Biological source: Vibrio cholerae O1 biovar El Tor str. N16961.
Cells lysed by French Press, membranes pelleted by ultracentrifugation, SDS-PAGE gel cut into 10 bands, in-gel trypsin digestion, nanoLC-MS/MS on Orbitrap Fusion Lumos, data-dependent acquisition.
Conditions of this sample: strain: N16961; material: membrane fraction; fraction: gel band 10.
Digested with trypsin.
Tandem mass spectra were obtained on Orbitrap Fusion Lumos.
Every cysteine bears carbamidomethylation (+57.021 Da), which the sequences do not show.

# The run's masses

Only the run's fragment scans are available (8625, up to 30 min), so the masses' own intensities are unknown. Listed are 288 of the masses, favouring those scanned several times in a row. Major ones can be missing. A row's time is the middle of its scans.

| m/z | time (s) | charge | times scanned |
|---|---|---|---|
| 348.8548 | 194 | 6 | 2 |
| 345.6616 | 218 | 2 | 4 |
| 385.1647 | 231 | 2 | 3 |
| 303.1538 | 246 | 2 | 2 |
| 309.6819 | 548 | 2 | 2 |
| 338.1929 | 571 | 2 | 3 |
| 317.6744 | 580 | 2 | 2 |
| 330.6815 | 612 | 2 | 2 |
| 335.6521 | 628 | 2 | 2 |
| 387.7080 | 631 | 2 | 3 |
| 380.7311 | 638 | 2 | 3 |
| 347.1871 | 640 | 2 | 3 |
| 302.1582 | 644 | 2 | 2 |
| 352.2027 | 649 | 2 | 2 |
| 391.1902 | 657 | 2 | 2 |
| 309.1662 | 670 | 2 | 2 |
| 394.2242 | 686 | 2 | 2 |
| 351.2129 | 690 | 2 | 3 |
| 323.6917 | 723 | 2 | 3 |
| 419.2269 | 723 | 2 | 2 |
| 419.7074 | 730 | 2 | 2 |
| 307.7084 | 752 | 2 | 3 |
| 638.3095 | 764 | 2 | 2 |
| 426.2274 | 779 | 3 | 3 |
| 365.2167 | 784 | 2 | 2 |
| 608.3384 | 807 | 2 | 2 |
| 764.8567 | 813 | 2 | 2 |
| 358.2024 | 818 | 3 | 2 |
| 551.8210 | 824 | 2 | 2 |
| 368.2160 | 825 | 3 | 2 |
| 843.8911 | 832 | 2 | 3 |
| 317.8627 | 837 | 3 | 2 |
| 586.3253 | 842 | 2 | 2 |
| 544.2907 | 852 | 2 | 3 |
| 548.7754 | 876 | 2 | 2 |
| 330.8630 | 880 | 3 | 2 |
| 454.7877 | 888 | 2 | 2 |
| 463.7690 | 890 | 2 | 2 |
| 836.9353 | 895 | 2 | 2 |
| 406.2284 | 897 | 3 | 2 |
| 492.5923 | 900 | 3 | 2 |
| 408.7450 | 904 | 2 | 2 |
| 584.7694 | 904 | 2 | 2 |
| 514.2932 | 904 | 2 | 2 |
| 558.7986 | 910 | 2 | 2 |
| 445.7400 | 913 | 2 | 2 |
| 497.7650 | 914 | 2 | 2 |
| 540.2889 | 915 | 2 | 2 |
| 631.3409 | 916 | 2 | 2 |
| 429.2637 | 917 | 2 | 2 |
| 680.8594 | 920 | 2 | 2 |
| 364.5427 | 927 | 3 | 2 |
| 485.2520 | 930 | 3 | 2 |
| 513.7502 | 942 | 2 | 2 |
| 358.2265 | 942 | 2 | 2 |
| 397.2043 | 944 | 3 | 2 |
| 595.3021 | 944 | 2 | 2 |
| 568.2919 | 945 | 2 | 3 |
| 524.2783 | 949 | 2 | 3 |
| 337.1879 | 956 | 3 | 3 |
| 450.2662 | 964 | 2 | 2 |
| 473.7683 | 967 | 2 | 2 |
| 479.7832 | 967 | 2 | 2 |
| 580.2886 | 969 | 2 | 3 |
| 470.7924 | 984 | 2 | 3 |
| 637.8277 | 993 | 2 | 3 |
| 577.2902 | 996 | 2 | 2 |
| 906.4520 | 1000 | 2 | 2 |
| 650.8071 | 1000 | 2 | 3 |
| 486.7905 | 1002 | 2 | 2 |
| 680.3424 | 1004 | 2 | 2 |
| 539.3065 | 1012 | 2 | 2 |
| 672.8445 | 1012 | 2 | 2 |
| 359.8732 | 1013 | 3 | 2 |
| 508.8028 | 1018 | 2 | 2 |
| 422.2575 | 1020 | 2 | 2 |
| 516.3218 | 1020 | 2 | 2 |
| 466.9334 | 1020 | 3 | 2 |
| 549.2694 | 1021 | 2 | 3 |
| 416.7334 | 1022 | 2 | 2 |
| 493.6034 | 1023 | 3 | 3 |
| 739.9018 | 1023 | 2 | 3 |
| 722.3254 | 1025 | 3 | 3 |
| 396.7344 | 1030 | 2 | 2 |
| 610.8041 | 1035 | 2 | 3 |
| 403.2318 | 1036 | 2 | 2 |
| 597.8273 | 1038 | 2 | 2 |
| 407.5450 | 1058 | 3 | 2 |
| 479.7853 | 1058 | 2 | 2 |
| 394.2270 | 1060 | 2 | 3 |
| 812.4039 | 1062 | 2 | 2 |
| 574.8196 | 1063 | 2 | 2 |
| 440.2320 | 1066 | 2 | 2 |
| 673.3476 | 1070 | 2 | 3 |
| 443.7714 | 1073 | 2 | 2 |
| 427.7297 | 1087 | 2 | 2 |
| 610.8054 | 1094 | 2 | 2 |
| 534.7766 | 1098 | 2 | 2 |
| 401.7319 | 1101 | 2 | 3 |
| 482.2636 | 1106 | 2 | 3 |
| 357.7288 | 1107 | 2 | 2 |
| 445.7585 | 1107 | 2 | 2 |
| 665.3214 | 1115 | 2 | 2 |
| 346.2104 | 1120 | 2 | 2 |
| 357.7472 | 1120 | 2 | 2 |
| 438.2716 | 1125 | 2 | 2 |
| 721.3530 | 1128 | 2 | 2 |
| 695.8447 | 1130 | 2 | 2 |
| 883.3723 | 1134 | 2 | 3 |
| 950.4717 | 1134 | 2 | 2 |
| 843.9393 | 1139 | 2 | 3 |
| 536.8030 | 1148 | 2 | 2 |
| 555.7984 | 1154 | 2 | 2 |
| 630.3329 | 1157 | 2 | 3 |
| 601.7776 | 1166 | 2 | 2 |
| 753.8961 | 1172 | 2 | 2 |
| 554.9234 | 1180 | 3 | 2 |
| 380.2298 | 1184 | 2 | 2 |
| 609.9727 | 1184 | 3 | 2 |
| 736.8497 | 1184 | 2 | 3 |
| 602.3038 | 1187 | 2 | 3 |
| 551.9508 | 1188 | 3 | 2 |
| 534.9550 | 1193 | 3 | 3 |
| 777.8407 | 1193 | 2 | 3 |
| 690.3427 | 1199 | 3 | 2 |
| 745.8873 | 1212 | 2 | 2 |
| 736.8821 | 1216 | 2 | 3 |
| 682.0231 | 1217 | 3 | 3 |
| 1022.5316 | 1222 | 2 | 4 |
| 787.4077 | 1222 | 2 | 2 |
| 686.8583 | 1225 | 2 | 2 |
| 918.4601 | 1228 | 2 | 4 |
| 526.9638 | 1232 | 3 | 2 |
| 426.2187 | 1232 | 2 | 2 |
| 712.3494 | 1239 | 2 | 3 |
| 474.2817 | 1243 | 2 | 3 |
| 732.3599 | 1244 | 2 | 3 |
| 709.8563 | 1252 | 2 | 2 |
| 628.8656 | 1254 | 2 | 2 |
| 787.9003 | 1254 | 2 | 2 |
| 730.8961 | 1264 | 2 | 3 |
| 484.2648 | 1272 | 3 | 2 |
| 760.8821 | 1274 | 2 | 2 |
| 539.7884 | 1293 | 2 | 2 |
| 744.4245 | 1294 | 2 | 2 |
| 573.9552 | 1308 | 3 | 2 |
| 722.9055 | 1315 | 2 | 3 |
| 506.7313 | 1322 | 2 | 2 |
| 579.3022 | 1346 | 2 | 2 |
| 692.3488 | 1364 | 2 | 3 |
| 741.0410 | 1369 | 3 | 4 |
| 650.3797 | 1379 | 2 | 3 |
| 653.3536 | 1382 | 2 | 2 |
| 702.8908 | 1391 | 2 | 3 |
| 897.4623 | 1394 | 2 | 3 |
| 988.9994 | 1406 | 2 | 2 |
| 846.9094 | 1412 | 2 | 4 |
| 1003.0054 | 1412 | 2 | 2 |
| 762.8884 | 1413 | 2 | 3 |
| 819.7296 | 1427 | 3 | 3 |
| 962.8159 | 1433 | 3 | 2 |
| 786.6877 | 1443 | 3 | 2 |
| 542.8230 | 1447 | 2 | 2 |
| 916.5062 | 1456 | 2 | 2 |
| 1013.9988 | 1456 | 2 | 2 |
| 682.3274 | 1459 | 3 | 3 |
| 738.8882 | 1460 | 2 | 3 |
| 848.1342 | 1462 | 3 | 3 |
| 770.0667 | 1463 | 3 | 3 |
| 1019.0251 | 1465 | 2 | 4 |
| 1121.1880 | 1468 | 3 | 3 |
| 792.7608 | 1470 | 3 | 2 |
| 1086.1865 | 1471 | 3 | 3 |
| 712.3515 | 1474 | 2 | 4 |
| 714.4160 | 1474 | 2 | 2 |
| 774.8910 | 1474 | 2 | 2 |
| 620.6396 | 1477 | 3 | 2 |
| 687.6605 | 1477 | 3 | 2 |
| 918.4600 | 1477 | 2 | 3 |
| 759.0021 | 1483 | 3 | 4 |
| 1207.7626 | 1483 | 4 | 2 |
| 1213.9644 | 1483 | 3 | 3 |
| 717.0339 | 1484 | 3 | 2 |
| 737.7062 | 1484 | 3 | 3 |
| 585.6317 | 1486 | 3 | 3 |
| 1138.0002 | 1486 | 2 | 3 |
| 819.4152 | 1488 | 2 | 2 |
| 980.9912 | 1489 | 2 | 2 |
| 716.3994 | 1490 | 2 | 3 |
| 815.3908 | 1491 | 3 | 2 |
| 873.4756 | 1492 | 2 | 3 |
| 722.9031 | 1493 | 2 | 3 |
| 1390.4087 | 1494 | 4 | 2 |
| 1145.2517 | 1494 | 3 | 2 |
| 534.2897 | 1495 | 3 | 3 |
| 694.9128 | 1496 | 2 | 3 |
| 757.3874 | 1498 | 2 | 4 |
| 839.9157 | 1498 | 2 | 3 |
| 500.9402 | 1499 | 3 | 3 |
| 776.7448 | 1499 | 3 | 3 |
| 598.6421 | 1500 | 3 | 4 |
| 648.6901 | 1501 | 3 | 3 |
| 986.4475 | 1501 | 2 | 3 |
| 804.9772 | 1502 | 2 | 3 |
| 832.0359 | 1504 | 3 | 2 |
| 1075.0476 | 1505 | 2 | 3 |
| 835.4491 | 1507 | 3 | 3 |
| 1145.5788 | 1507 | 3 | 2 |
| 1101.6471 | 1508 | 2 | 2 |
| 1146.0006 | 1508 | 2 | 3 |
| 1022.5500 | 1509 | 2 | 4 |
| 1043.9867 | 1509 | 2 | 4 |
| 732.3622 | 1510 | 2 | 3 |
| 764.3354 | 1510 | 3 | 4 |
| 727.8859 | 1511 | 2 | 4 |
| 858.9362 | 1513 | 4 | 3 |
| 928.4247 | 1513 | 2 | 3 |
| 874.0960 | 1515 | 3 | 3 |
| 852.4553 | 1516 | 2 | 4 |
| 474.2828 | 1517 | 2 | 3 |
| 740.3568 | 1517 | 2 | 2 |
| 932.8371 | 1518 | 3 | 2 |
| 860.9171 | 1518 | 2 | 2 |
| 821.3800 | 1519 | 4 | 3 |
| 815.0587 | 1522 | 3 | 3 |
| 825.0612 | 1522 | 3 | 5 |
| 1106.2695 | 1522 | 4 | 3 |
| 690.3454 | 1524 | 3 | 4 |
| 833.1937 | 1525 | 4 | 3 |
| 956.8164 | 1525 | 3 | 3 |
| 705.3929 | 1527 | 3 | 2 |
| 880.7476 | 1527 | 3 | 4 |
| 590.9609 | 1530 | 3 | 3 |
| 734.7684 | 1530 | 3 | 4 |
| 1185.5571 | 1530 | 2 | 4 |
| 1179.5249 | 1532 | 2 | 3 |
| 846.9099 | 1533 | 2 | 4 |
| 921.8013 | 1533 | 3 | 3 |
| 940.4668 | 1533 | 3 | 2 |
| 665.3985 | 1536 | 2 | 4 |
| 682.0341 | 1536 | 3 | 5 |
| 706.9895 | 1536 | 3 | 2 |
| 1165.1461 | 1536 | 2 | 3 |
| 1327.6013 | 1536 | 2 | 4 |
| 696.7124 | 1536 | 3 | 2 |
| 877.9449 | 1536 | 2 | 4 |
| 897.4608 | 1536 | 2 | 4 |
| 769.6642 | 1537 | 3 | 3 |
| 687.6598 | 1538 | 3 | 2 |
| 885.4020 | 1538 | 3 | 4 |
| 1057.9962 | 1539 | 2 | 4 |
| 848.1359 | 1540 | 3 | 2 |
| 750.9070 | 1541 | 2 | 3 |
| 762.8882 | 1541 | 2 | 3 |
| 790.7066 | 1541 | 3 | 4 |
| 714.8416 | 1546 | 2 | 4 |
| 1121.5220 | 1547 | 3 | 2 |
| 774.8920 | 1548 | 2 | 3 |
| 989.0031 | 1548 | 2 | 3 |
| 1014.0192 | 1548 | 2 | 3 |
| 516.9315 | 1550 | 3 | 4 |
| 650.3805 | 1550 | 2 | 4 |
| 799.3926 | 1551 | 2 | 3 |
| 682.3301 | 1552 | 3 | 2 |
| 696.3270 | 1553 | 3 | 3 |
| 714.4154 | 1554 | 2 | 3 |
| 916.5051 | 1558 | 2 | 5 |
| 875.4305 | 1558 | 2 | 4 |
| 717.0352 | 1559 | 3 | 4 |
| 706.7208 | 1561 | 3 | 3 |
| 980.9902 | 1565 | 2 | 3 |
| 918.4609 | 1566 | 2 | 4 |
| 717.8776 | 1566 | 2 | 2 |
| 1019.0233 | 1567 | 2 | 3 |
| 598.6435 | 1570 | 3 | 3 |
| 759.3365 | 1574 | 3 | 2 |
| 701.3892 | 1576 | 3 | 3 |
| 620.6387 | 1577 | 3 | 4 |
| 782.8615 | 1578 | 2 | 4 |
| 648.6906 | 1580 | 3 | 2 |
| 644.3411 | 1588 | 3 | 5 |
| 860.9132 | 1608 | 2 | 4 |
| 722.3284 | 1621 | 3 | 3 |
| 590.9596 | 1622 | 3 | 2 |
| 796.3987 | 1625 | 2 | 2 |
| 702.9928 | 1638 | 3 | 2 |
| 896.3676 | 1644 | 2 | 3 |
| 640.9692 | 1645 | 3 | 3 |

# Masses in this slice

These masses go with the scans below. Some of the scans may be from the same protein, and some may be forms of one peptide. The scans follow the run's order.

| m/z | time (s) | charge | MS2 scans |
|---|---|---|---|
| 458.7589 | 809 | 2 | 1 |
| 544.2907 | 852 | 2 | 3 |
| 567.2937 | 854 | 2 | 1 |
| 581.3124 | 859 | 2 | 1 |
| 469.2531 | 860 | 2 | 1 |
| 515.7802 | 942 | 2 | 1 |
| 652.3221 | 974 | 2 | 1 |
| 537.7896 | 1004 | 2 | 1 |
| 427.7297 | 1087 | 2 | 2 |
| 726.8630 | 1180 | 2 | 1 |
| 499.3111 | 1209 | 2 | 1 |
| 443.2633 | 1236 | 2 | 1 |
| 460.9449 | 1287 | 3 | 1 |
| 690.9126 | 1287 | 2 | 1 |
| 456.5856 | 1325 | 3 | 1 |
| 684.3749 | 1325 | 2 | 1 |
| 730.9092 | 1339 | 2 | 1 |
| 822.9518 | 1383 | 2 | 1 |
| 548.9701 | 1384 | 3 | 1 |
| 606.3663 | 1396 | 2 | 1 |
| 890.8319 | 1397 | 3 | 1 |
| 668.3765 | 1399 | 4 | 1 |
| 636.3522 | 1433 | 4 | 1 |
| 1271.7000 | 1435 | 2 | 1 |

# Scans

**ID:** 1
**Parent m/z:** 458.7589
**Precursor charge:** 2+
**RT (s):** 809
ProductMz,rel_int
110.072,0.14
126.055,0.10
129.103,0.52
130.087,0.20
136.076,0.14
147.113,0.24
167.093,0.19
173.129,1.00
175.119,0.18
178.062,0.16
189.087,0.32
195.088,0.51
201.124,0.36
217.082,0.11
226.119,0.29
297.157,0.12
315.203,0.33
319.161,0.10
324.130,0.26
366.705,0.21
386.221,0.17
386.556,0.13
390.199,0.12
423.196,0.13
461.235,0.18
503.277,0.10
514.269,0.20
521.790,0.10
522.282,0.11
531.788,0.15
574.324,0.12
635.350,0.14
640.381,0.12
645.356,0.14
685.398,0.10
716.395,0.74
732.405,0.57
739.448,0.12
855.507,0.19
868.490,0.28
Annotated peaks:
ion	m/z
y1 +K	147.113
y3 +GD	319.161
y4 +A	390.199
y5 +A	461.235
y6 +I	574.324
y7 +A	645.356
y8 +A	716.395
b2 +TV	201.124
y1-H2O	129.103
y1-NH3	130.087
a2	173.129
Best candidate: TVAAIAAGDK
Probability correct: 0.99
Other possibilities: none in contention
Probably co-isolated: GHEVVAVVRDPAK (3+), giving b2 195.088, y3 315.203, b3 324.130, b4 423.196, y6 685.398, y8 855.507

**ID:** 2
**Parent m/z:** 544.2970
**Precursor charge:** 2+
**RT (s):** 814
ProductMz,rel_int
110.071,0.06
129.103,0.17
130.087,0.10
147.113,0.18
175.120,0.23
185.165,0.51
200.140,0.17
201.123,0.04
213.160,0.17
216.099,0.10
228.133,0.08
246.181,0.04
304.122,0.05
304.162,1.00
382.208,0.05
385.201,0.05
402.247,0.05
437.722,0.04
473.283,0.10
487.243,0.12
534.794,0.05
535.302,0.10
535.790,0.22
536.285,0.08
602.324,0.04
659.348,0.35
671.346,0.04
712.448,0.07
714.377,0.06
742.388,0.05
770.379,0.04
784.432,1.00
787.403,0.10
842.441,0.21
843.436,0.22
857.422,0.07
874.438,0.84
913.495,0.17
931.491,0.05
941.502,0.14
Annotated peaks:
ion	m/z
y1 +R	175.120
y3 +LN	402.247
y4 +A	473.283
y5 +E	602.324
y6 +G	659.348
y7 +Q	787.403
y8 +S	874.438
y8^2	437.722
b2 +VI	213.160
y7-NH3	770.379
y7-H2O^2	385.201
y8-NH3	857.422
a2	185.165
precursor-H2O^2	534.794
Best candidate: VISQGEALNR with an M+1 precursor
Probability correct: 0.99
Other possibilities: none in contention

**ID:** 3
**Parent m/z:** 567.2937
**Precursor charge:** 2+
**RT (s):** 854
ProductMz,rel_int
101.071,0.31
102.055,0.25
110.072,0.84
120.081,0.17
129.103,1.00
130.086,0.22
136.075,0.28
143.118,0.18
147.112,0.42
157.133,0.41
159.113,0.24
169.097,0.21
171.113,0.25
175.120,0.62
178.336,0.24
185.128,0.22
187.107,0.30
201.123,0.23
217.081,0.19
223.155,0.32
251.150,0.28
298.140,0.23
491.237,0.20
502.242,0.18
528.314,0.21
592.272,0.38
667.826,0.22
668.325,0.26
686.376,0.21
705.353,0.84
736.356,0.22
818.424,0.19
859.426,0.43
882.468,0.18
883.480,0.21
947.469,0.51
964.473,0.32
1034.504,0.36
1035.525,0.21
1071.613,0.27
Annotated peaks:
ion	m/z
y1 +R	175.120
y5	592.272
y6 +I	705.353
y7 +I	818.424
y8 +E	947.469
y9 +S	1034.504
b2 +VS	187.107
b2-H2O	169.097
b3-H2O	298.140
a2	159.113
imm. E	102.055
Best candidate: VSEIINSESR
Probability correct: 0.99
Other possibilities: none in contention

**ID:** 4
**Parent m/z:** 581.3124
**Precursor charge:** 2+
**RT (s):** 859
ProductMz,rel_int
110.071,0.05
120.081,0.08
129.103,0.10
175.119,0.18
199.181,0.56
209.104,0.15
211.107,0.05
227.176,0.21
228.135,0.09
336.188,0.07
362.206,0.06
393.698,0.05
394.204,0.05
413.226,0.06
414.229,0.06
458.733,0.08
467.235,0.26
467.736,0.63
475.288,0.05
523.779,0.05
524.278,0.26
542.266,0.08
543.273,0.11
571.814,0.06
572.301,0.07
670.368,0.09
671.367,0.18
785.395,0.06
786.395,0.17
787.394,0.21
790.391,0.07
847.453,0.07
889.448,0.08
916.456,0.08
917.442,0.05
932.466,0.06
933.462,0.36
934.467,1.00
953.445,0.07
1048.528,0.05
Annotated peaks:
ion	m/z
y3 +NTK	362.206
y4 +I	475.288
y8	847.453
y10 +NS	1048.528
b2 +LN	228.135
y1-H2O	129.103
y6-H2O	671.367
y6-H2O^2	336.188
b2-NH3	211.107
precursor-H2O^2	572.301
Best candidate: LNSGTDVINTK
Probability correct: 0.90
Other possibilities: none in contention
Probably co-isolated: LIFDKETHR (2+), giving y1 175.119, b2 227.176, y3 413.226, y4 542.266, y5 670.368, y6 785.395, y7 932.466

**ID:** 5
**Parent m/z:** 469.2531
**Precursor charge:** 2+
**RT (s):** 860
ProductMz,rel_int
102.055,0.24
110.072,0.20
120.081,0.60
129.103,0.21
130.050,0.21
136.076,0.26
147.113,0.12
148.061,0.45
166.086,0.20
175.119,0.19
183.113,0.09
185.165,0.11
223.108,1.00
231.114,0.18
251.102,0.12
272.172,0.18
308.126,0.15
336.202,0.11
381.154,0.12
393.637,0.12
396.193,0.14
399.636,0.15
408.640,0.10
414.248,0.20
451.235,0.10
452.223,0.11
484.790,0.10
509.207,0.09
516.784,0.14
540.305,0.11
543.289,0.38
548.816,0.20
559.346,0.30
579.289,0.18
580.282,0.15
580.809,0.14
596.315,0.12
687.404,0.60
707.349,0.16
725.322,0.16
Annotated peaks:
ion	m/z
y1 +K	147.113
y5	559.346
y7 +GA	687.404
b2 +SY	251.102
b3 +G	308.126
y1-H2O	129.103
a2	223.108
imm. Y	136.076
Best candidate: SYGAPTITK
Probability correct: 0.98
Other possibilities: none in contention

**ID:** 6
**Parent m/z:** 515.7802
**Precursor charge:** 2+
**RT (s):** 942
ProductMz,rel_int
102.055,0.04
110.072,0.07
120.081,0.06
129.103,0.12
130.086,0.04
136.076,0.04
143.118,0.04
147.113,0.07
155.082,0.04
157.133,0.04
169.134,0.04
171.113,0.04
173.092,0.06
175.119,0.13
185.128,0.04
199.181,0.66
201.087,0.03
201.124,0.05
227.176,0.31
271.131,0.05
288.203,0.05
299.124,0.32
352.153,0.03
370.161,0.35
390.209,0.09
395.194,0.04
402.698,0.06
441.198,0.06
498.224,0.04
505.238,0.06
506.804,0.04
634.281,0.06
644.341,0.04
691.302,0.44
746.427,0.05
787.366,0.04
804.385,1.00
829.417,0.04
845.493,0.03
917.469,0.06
Annotated peaks:
ion	m/z
y1 +R	175.119
y3 +SQ	390.209
y4 +D	505.238
y5 +E	634.281
y6 +G	691.302
y7 +L	804.385
y7^2	402.698
y8 +I	917.469
b2 +LI	227.176
y7-NH3	787.366
a2	199.181
internal LG-CO	143.118
internal LG	171.113
imm. E	102.055
Best candidate: LILGEDSQR
Probability correct: 0.99
Other possibilities: none in contention

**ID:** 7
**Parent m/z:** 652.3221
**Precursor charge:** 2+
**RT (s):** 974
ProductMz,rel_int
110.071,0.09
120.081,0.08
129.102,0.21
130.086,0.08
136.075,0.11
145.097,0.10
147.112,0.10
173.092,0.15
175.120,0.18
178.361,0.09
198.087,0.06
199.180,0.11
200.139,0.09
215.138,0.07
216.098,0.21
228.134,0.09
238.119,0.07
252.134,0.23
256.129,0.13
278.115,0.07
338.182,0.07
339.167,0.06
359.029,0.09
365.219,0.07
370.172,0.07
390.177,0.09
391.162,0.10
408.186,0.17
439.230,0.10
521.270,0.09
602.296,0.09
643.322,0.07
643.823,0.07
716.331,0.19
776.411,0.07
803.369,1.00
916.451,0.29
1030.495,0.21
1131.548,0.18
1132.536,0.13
Annotated peaks:
ion	m/z
y1 +R	175.120
y2 +Y	338.182
y3 +T	439.230
y4 +Y	602.296
y5 +N	716.331
y6 +S	803.369
y7 +I	916.451
y8 +N	1030.495
y9 +T	1131.548
b2 +AT	173.092
b3-H2O	256.129
b4-H2O	370.172
a2	145.097
internal TN-H2O	198.087
internal NI-CO	200.139
internal TN	216.098
internal NI	228.134
internal NY	278.115
imm. Y	136.075
Best candidate: ATTNISNYTYR
Probability correct: 0.90
Other possibilities: none in contention

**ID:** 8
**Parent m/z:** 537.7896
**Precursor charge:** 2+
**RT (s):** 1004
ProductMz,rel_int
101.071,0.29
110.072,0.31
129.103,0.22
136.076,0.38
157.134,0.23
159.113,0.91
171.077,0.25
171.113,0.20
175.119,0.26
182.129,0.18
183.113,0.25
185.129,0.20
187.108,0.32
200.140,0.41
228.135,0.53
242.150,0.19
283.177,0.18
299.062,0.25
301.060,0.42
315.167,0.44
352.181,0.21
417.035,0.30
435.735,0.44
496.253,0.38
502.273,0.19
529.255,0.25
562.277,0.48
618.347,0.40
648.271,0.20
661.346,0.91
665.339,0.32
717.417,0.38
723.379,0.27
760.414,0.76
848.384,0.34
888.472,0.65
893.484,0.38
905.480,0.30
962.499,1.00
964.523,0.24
Annotated peaks:
ion	m/z
y1 +R	175.119
y4 +NLC	562.277
y5 +V	661.346
y6 +V	760.414
y7 +Q	888.472
b2 +SV	187.108
b3 +Q	315.167
a2	159.113
imm. Q	101.071
Best candidate: SVQVVNLCR
Probability correct: 0.99
Other possibilities: none in contention

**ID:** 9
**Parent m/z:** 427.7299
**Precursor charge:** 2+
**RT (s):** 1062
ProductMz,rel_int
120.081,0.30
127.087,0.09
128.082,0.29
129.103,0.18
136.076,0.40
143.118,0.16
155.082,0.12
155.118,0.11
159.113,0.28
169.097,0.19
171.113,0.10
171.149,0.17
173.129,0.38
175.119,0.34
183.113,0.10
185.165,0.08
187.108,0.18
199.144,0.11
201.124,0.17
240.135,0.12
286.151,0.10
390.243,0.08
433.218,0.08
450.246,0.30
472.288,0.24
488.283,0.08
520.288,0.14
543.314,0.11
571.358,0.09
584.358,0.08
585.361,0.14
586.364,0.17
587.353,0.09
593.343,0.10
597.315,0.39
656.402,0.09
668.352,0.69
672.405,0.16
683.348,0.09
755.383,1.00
Annotated peaks:
ion	m/z
y1 +R	175.119
y3 +FQ	450.246
y4 +F	597.315
y5 +A	668.352
y6 +S	755.383
b2 +VS	187.108
y2-NH3	286.151
y3-NH3	433.218
b2-H2O	169.097
b3-H2O	240.135
a2	159.113
imm. F	120.081
Best candidate: VSAFFQR
Probability correct: 0.99
Other possibilities: none in contention

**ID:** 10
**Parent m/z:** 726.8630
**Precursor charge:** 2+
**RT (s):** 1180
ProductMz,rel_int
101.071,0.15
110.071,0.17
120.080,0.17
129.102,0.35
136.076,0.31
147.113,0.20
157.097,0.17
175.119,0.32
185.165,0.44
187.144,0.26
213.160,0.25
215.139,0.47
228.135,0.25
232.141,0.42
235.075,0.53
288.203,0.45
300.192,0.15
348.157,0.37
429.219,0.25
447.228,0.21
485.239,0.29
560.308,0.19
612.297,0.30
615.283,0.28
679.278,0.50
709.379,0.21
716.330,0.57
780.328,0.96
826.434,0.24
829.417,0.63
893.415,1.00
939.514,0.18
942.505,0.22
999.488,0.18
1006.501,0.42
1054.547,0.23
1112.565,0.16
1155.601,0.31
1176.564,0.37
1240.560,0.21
Annotated peaks:
ion	m/z
y1 +R	175.119
y2 +G	232.141
y7	679.278
y8 +T	780.328
y9 +L	893.415
y10 +I	1006.501
y12 +SM(+15.99)	1240.560
b2 +VL	213.160
b3 +S	300.192
b4 +M(+15.99)	447.228
b5 +I	560.308
y7-CH4SO	615.283
y8-CH4SO	716.330
y9-CH4SO	829.417
y10-CH4SO	942.505
y12-CH4SO	1176.564
b4-H2O	429.219
a2	185.165
internal LSM(+15.99)	348.157
Best candidate: VLSM(+15.99)ILTGM(+15.99)GADGR
Probability correct: 0.99
Other possibilities: none in contention

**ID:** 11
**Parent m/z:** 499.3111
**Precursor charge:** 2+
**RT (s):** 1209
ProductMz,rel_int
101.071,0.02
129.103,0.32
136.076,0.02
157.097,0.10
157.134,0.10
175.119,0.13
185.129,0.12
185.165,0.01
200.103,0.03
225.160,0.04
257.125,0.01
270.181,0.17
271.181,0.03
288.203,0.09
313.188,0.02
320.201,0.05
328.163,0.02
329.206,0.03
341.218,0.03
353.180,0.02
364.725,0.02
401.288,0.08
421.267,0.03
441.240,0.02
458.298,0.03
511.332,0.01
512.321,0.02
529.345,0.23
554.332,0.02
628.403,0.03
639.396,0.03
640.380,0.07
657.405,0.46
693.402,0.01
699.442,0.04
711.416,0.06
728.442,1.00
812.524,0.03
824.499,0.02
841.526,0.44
Annotated peaks:
ion	m/z
y1 +R	175.119
y2 +L	288.203
y3 +L	401.288
y4 +Q	529.345
y5 +Q	657.405
y5^2	329.206
y6 +A	728.442
y6^2	364.725
y7 +I	841.526
y7^2	421.267
b2 +GV	157.097
b3 +I	270.181
b4 +A	341.218
y4-H2O	511.332
y4-NH3	512.321
y5-NH3	640.380
y6-NH3	711.416
y7-NH3	824.499
a2	129.103
internal IA-CO	157.134
internal IA	185.129
internal AQ	200.103
internal QQ	257.125
internal IAQ	313.188
internal AQQ	328.163
imm. Q	101.071
Best candidate: GVIAQQLLR
Probability correct: 0.99
Other possibilities: none in contention

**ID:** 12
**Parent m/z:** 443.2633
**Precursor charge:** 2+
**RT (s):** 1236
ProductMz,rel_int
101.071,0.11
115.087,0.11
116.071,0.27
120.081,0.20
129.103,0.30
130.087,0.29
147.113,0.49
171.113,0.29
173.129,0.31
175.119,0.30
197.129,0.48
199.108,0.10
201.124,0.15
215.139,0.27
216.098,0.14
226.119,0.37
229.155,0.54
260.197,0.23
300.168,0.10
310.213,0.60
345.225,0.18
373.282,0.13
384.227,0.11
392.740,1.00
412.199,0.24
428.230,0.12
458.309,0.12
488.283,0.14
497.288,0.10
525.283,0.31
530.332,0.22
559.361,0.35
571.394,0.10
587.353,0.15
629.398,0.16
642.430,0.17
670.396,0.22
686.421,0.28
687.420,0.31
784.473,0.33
Annotated peaks:
ion	m/z
y1 +K	147.113
y2 +I	260.197
y3 +L	373.282
y4 +W	559.361
y5 +Q	687.420
y6 +P	784.473
y6^2	392.740
b2 +TP	199.108
y1-H2O	129.103
y1-NH3	130.087
y5-NH3	670.396
y6-NH3^2	384.227
a2	171.113
internal PQW	412.199
internal QWL	428.230
internal PQWL	525.283
imm. Q	101.071
Best candidate: TPQWLIK
Probability correct: 0.99
Other possibilities: none in contention

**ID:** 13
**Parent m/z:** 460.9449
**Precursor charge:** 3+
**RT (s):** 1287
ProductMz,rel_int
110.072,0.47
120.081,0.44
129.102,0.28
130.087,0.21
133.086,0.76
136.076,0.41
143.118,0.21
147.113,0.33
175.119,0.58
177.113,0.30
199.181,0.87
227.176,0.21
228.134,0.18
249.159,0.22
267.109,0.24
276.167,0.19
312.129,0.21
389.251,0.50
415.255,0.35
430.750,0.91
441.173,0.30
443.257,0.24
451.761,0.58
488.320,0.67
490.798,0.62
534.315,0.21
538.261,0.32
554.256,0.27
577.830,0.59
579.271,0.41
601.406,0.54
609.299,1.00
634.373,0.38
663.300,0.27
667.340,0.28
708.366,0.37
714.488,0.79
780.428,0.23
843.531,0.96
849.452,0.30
Annotated peaks:
ion	m/z
y1 +R	175.119
y2 +T	276.167
y3 +L	389.251
y4 +V	488.320
y5 +L	601.406
y6 +L	714.488
y7 +E	843.531
y8^2 +H	490.798
y9^2 +S	534.315
y10^2 +S	577.830
y11^2 +L	634.373
b2 +LL	227.176
b6	667.340
b7 +L	780.428
a2	199.181
internal HE	267.109
internal SSH	312.129
internal SSHE	441.173
imm. H	110.072
Best candidate: LLSSHELLVLTR
Probability correct: 0.99
Other possibilities: none in contention

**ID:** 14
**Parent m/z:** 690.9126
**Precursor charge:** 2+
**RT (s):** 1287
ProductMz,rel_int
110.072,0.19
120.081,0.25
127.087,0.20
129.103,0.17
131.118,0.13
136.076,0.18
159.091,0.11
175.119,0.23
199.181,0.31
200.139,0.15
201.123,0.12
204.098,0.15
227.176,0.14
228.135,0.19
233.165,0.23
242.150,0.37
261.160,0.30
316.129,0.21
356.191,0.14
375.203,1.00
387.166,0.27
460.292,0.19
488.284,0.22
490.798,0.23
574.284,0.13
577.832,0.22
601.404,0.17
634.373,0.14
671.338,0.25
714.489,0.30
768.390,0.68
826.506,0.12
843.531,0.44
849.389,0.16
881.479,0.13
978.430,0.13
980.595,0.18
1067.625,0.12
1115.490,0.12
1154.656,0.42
Same neutral mass as scan 13, at another charge and at about the same time. Shared peaks include that scan's b2, y1, y5, y6, y7, y8^2, y10^2 and y11^2.
Annotated peaks:
ion	m/z
y1 +R	175.119
y5	601.404
y6 +L	714.489
y7 +E	843.531
y8 +H	980.595
y8^2	490.798
y9 +S	1067.625
y10 +S	1154.656
y10^2	577.832
y11^2 +L	634.373
b2 +LL	227.176
y7-NH3	826.506
a2	199.181
imm. H	110.072
Best candidate: LLSSHELLVLTR
Probability correct: 0.99
Other possibilities: none in contention

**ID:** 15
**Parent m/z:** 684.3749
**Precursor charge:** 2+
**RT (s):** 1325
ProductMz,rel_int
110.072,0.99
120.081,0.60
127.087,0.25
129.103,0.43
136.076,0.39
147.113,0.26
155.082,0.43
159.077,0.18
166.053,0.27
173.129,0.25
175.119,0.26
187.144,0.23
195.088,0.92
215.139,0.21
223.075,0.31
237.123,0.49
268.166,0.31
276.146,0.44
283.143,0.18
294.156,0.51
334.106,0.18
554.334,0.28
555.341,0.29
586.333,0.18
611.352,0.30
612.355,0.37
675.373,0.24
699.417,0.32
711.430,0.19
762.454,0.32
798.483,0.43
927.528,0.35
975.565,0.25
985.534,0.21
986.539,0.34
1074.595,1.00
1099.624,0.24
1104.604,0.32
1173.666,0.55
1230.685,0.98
Annotated peaks:
ion	m/z
y1 +R	175.119
y5	586.333
y6 +L	699.417
y7 +V	798.483
y8 +E	927.528
y9 +F	1074.595
y10 +V	1173.666
y11 +G	1230.685
b2 +HG	195.088
b3 +V	294.156
b3-H2O	276.146
precursor-H2O^2	675.373
imm. H	110.072
imm. F	120.081
Best candidate: HGVFEVLLNSPR
Probability correct: 0.99
Other possibilities: none in contention

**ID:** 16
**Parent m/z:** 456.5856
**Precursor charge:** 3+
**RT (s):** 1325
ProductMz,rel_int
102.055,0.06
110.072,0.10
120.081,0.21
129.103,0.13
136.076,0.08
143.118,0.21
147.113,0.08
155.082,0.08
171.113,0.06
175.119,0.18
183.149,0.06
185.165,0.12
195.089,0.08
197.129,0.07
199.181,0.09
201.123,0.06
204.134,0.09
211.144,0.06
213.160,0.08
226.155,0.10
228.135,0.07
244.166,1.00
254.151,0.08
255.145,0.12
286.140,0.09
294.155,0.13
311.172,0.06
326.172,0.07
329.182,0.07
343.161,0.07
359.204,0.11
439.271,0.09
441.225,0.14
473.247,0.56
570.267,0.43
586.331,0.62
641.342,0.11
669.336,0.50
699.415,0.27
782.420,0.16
Same neutral mass as scan 15, at another charge and at about the same time. Shared peaks include scan 15's b2, b3, y1, y5 and y6.
Annotated peaks:
ion	m/z
y1 +R	175.119
y3 +SP	359.204
y4 +N	473.247
y5 +L	586.331
y6 +L	699.415
b2 +HG	195.089
b3 +V	294.155
b4 +F	441.225
b5 +E	570.267
b6 +V	669.336
b7 +L	782.420
y2-NH3	255.145
a6	641.342
internal VL-CO	185.165
internal VL	213.160
internal LN	228.135
imm. E	102.055
imm. H	110.072
imm. F	120.081
Best candidate: HGVFEVLLNSPR
Probability correct: 0.99
Other possibilities: none in contention

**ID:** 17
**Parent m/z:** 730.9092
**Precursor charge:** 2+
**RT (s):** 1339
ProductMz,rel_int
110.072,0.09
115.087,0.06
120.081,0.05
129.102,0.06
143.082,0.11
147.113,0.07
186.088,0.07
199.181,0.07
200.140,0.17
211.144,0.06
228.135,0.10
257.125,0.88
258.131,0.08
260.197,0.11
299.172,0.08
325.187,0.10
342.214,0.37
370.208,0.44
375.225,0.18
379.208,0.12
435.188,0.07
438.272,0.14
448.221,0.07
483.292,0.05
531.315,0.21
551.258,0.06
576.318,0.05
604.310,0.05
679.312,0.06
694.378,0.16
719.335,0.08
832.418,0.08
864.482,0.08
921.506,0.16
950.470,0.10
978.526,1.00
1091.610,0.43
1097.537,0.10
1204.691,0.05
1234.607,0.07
Annotated peaks:
ion	m/z
y1 +K	147.113
y2 +L	260.197
y3 +D	375.225
y5 +GV	531.315
y6 +Y	694.378
y8 +GL	864.482
y9 +G	921.506
y10 +G	978.526
y11 +I	1091.610
y12 +L	1204.691
b2 +AA	143.082
b3 +N	257.125
b4 +L	370.208
b5 +I	483.292
y1-H2O	129.102
a2	115.087
a4	342.214
internal AN	186.088
internal NL-CO	200.140
internal NL	228.135
internal ANL	299.172
internal YGVD	435.188
Best candidate: AANLIGGGLYGVDLK
Probability correct: 0.99
Other possibilities: none in contention

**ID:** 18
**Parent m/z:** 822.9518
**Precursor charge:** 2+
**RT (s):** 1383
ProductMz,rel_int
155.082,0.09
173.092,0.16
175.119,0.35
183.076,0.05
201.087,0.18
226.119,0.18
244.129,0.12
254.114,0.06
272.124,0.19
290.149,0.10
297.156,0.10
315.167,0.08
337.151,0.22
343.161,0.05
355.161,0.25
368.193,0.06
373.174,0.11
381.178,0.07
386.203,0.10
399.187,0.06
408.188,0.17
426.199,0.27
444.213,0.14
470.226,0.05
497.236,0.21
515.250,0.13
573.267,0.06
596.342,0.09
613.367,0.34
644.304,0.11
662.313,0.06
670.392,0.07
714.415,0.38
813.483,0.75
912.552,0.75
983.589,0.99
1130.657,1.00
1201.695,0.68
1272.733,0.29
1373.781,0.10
Annotated peaks:
ion	m/z
y1 +R	175.119
y2 +D	290.149
y5 +PIL	613.367
y6 +T	714.415
y7 +V	813.483
y8 +V	912.552
y9 +A	983.589
y10 +F	1130.657
y11 +A	1201.695
y12 +A	1272.733
y13 +T	1373.781
b2 +EA	201.087
b3 +A	272.124
b4 +T	373.174
b5 +A	444.213
b6 +A	515.250
b7 +F	662.313
y3-NH3	386.203
y5-NH3	596.342
b2-H2O	183.076
b3-H2O	254.114
b4-H2O	355.161
b5-H2O	426.199
b6-H2O	497.236
b7-H2O	644.304
a2	173.092
a3	244.129
internal AATA	315.167
Best candidate: EAATAAFAVVTPILDR
Probability correct: 0.99
Other possibilities: none in contention

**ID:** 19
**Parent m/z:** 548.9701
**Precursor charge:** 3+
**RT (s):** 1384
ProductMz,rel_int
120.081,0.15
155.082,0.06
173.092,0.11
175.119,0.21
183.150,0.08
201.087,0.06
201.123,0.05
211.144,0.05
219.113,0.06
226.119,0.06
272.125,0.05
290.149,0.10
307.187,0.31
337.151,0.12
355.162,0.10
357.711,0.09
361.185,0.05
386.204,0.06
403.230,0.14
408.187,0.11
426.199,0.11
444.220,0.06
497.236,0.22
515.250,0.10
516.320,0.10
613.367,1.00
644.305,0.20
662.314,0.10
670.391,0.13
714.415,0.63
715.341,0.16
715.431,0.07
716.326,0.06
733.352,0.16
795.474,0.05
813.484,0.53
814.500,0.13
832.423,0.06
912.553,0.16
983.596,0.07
The same neutral mass as scan 18, at another charge and at about the same time. Recurring here: scan 18's b7, y1, y2, y5, y6, y7, y8 and y9.
Annotated peaks:
ion	m/z
y1 +R	175.119
y2 +D	290.149
y3 +L	403.230
y4 +I	516.320
y5 +P	613.367
y5^2	307.187
y6 +T	714.415
y6^2	357.711
y7 +V	813.484
y8 +V	912.553
y9 +A	983.596
b2 +EA	201.087
b3 +A	272.125
b6 +TAA	515.250
b7 +F	662.314
b8 +A	733.352
b9 +V	832.423
y3-NH3	386.204
y7-H2O	795.474
b4-H2O	355.162
b5-H2O	426.199
b6-H2O	497.236
b7-H2O	644.305
b8-H2O	715.341
a2	173.092
internal PI-CO	183.150
internal VT	201.123
internal PI	211.144
internal AF	219.113
internal AAFA	361.185
imm. F	120.081
Best candidate: EAATAAFAVVTPILDR
Probability correct: 0.99
Other possibilities: none in contention

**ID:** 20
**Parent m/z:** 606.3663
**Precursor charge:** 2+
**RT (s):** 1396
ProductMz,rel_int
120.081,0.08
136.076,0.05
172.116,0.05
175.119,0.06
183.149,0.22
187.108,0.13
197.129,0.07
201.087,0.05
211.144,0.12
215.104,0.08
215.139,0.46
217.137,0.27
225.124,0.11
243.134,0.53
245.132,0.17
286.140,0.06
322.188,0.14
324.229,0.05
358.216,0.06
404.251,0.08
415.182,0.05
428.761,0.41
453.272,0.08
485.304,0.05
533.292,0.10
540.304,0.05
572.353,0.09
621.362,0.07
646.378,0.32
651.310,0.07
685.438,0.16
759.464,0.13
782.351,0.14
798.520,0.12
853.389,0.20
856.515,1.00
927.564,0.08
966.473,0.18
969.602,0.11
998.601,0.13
Annotated peaks:
ion	m/z
y4	404.251
y5 +E	533.292
y6 +L	646.378
y7 +I	759.464
y8 +P	856.515
y8^2	428.761
y9 +L	969.602
y9^2	485.304
b2 +EL	243.134
b4 +LP	453.272
b2-H2O	225.124
a2	215.139
internal LP-CO	183.149
internal SV	187.108
internal LP	211.144
internal LLP	324.229
internal PILES	540.304
Best candidate: ELLPILESVAK
Probability correct: 0.99
Other possibilities: none in contention
Probably co-isolated: MLLAMVDDFR (2+), giving y1 175.119, b2 245.132, y2 322.188, b3 358.216, y5 651.310, y6 782.351, y7 853.389, y8 966.473

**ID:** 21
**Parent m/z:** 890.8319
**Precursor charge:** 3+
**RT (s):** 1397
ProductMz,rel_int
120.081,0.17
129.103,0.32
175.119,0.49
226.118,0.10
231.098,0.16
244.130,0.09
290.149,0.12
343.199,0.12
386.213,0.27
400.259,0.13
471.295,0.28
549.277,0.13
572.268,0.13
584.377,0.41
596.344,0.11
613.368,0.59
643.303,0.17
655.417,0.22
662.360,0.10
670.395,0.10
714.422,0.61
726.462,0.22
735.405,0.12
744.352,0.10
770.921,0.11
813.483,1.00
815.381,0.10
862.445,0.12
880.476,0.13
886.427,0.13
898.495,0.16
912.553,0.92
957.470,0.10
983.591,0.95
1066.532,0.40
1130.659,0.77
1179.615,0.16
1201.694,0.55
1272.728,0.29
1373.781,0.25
Relative to scan 18, the neutral mass is about 1025.58 Da heavier. Recurring here: scan 18's y6, y7, y8, y9, y10, y11, y12 and y13.
Annotated peaks:
ion	m/z
y1 +R	175.119
y2 +D	290.149
y5 +PIL	613.368
y6 +T	714.422
y7 +V	813.483
y8 +V	912.553
y9 +A	983.591
y10 +F	1130.659
y11 +A	1201.694
y12 +A	1272.728
y13 +T	1373.781
b4	400.259
b5 +A	471.295
b6 +I	584.377
b7 +A	655.417
b10 +AGD	898.495
b16^2	735.405
b17^2 +A	770.921
y5-NH3	596.344
internal DK	244.130
internal TVAA	343.199
imm. F	120.081
Best candidate: KTVAAIAAGDKEAATAAFAVVTPILDR
Probability correct: 0.99
Other possibilities: none in contention

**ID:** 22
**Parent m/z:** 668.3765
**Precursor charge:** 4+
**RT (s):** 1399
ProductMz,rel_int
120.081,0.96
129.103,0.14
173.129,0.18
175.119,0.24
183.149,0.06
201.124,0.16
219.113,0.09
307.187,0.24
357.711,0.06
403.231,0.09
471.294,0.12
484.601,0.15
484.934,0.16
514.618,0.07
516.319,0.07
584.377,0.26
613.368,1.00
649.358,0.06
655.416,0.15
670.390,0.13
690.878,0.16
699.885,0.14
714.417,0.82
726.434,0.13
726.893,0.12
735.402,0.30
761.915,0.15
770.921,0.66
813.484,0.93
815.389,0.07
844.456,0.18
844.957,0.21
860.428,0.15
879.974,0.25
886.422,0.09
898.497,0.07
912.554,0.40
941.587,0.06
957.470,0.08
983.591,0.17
Same neutral mass as scan 21, at another charge and at about the same time. Recurring here: that scan's b16^2, b17^2, y1, y5, y6, y7, y8 and y9.
Annotated peaks:
ion	m/z
y1 +R	175.119
y3 +LD	403.231
y4 +I	516.319
y5 +P	613.368
y5^2	307.187
y6 +T	714.417
y6^2	357.711
y7 +V	813.484
y8 +V	912.554
y9 +A	983.591
b5	471.294
b6 +I	584.377
b7 +A	655.416
b10 +AGD	898.497
b14^2	649.358
b15^2 +T	699.885
b16^2 +A	735.402
b17^2 +A	770.921
b18^2 +F	844.456
b19^2 +A	879.974
b15-H2O^2	690.878
b16-NH3^2	726.893
b17-H2O^2	761.915
internal TV-CO	173.129
internal TV	201.124
internal AF	219.113
imm. F	120.081
b18^2 iso1	844.957
Best candidate: KTVAAIAAGDKEAATAAFAVVTPILDR
Probability correct: 0.99
Other possibilities: none in contention

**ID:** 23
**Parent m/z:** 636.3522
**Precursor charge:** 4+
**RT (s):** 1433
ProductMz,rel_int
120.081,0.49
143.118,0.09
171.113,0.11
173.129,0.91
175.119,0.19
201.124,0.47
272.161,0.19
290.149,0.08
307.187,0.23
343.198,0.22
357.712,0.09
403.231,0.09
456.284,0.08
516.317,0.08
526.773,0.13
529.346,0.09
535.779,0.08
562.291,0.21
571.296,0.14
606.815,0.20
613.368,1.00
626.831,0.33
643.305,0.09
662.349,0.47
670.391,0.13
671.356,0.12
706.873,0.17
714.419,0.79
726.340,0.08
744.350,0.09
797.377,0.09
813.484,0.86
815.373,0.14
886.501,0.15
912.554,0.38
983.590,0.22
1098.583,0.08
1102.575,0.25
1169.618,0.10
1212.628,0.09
Compared with scan 21, this peptide measures about 128.09 Da lighter. Recurring here: that scan's y1, y2, y5, y6, y7, y8 and y9. Shifted by that mass, divided by the ion's charge: scan 21's b4 to 272.161 (b3 here), b5 to 343.198 (b4 here), b6 to 456.284 (b5 here), b16^2 to 671.356 (b15^2 here), b17^2 to 706.873 (b16^2 here).
Annotated peaks:
ion	m/z
y1 +R	175.119
y2 +D	290.149
y3 +L	403.231
y4 +I	516.317
y5 +P	613.368
y5^2	307.187
y6 +T	714.419
y6^2	357.712
y7 +V	813.484
y8 +V	912.554
y9 +A	983.590
b2 +TV	201.124
b3 +A	272.161
b4 +A	343.198
b5 +I	456.284
b12	1098.583
b13 +A	1169.618
b15^2 +TA	671.356
b16^2 +A	706.873
b14-H2O^2	626.831
b15-H2O^2	662.349
a2	173.129
internal VA-CO	143.118
internal VA	171.113
imm. F	120.081
Best candidate: TVAAIAAGDKEAATAAFAVVTPILDR
Probability correct: 0.99
Other possibilities: none in contention

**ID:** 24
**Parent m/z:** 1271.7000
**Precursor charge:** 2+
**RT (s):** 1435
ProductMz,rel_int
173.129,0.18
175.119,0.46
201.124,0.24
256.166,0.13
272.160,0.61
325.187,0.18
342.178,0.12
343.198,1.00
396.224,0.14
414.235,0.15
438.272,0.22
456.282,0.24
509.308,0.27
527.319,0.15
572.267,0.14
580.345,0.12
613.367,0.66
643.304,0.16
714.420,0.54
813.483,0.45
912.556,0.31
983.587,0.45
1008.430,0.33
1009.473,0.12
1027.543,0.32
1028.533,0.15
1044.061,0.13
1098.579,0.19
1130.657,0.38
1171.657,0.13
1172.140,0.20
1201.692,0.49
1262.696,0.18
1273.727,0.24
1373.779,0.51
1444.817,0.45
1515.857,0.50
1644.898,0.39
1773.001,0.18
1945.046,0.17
Same neutral mass as scan 23, in a different charge state and at about the same time. Recurring here: scan 23's b5, b12, y1, y5, y6, y7, y8 and y9.
Annotated peaks:
ion	m/z
y1 +R	175.119
y5	613.367
y6 +T	714.420
y7 +V	813.483
y8 +V	912.556
y9 +A	983.587
y10 +F	1130.657
y11 +A	1201.692
y13 +TA	1373.779
y14 +A	1444.817
y15 +A	1515.857
y16 +E	1644.898
y17 +K	1773.001
y19 +GD	1945.046
y21^2 +AA	1044.061
b2 +TV	201.124
b3 +A	272.160
b4 +A	343.198
b5 +I	456.282
b6 +A	527.319
b11	1027.543
b12 +A	1098.579
b4-H2O	325.187
b5-H2O	438.272
b6-H2O	509.308
b7-H2O	580.345
a2	173.129
precursor-H2O^2	1262.696
internal AAI	256.166
Best candidate: TVAAIAAGDKEAATAAFAVVTPILDR
Probability correct: 0.99
Other possibilities: none in contention

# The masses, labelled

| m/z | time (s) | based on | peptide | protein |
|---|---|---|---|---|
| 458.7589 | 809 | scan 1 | TVAAIAAGDK | rpsT |
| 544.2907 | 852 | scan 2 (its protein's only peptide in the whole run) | VISQGEALNR with an M+1 precursor | Glutaredoxin-related protein (Q9KKT9) (rests on one peptide) |
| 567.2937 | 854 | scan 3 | VSEIINSESR | cheB1 |
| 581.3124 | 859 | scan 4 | LNSGTDVINTK | Ribosomal protein S6 modification protein-related protein (Q9KPN3) |
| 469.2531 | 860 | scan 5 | SYGAPTITK | groEL2 |
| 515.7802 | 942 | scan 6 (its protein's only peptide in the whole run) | LILGEDSQR | Methyl-accepting chemotaxis protein (Q9KQN1) (rests on one peptide) |
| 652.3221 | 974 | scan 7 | ATTNISNYTYR | Ribosomal protein S6 modification protein-related protein (Q9KPN3) |
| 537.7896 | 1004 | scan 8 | SVQVVNLCR | Ribosomal protein S6 modification protein-related protein (Q9KPN3) |
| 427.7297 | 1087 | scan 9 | VSAFFQR | Twitching motility protein PilT (Q9KUQ2) |
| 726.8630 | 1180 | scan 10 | VLSM(+15.99)ILTGM(+15.99)GADGR | cheB1 |
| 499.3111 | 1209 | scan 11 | GVIAQQLLR | Twitching motility protein PilT (Q9KUQ2) |
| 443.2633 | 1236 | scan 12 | TPQWLIK | TIGR01777 family protein (A0A7Z7YGY2) |
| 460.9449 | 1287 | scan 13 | LLSSHELLVLTR | TIGR01777 family protein (A0A7Z7YGY2) |
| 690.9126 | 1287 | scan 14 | LLSSHELLVLTR | TIGR01777 family protein (A0A7Z7YGY2) |
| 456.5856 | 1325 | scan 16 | HGVFEVLLNSPR | Twitching motility protein PilT (Q9KUQ2) |
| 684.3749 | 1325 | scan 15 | HGVFEVLLNSPR | Twitching motility protein PilT (Q9KUQ2) |
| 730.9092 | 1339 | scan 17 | AANLIGGGLYGVDLK | Ribosomal protein S6 modification protein-related protein (Q9KPN3) |
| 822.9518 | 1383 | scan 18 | EAATAAFAVVTPILDR | rpsT |
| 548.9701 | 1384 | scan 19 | EAATAAFAVVTPILDR | rpsT |
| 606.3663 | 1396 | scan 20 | ELLPILESVAK | groEL2 |
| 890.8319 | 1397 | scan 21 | KTVAAIAAGDKEAATAAFAVVTPILDR | rpsT |
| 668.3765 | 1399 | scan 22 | KTVAAIAAGDKEAATAAFAVVTPILDR | rpsT |
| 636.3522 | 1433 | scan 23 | TVAAIAAGDKEAATAAFAVVTPILDR | rpsT |
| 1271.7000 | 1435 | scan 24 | TVAAIAAGDKEAATAAFAVVTPILDR | rpsT |

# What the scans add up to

- Scans 1, 18, 19, 21, 22, 23 and 24: 4 peptides of Small ribosomal subunit protein bS20 (rpsT, O34239). These scans cover residues 34-60 of its 86 residues.
- Scans 3 and 10: 2 peptides of Protein-glutamate methylesterase/protein-glutamine glutaminase 1 (cheB1, Q9KQD8). These scans cover residues 18-27 and 308-321 of its 377 residues.
- Scans 4, 7, 8 and 17: 4 peptides of Ribosomal protein S6 modification protein-related protein (VC_2333, Q9KPN3). These scans cover residues 40-48, 96-106, 243-253 and 422-436 of its 483 residues.
- Scans 5 and 20: 2 peptides of Chaperonin GroEL 2 (groEL2, Q9KLC6). These scans cover residues 43-51 and 232-242 of its 530 residues.
- Scans 9, 11, 15 and 16: 3 peptides of Twitching motility protein PilT (VC_0463, Q9KUQ2). These scans cover residues 81-87, 260-268 and 276-287 of its 368 residues.
- Scans 12, 13 and 14: 2 peptides of TIGR01777 family protein (EYB64_00005, A0A7Z7YGY2). These scans cover residues 19-30 and 253-259 of its 304 residues.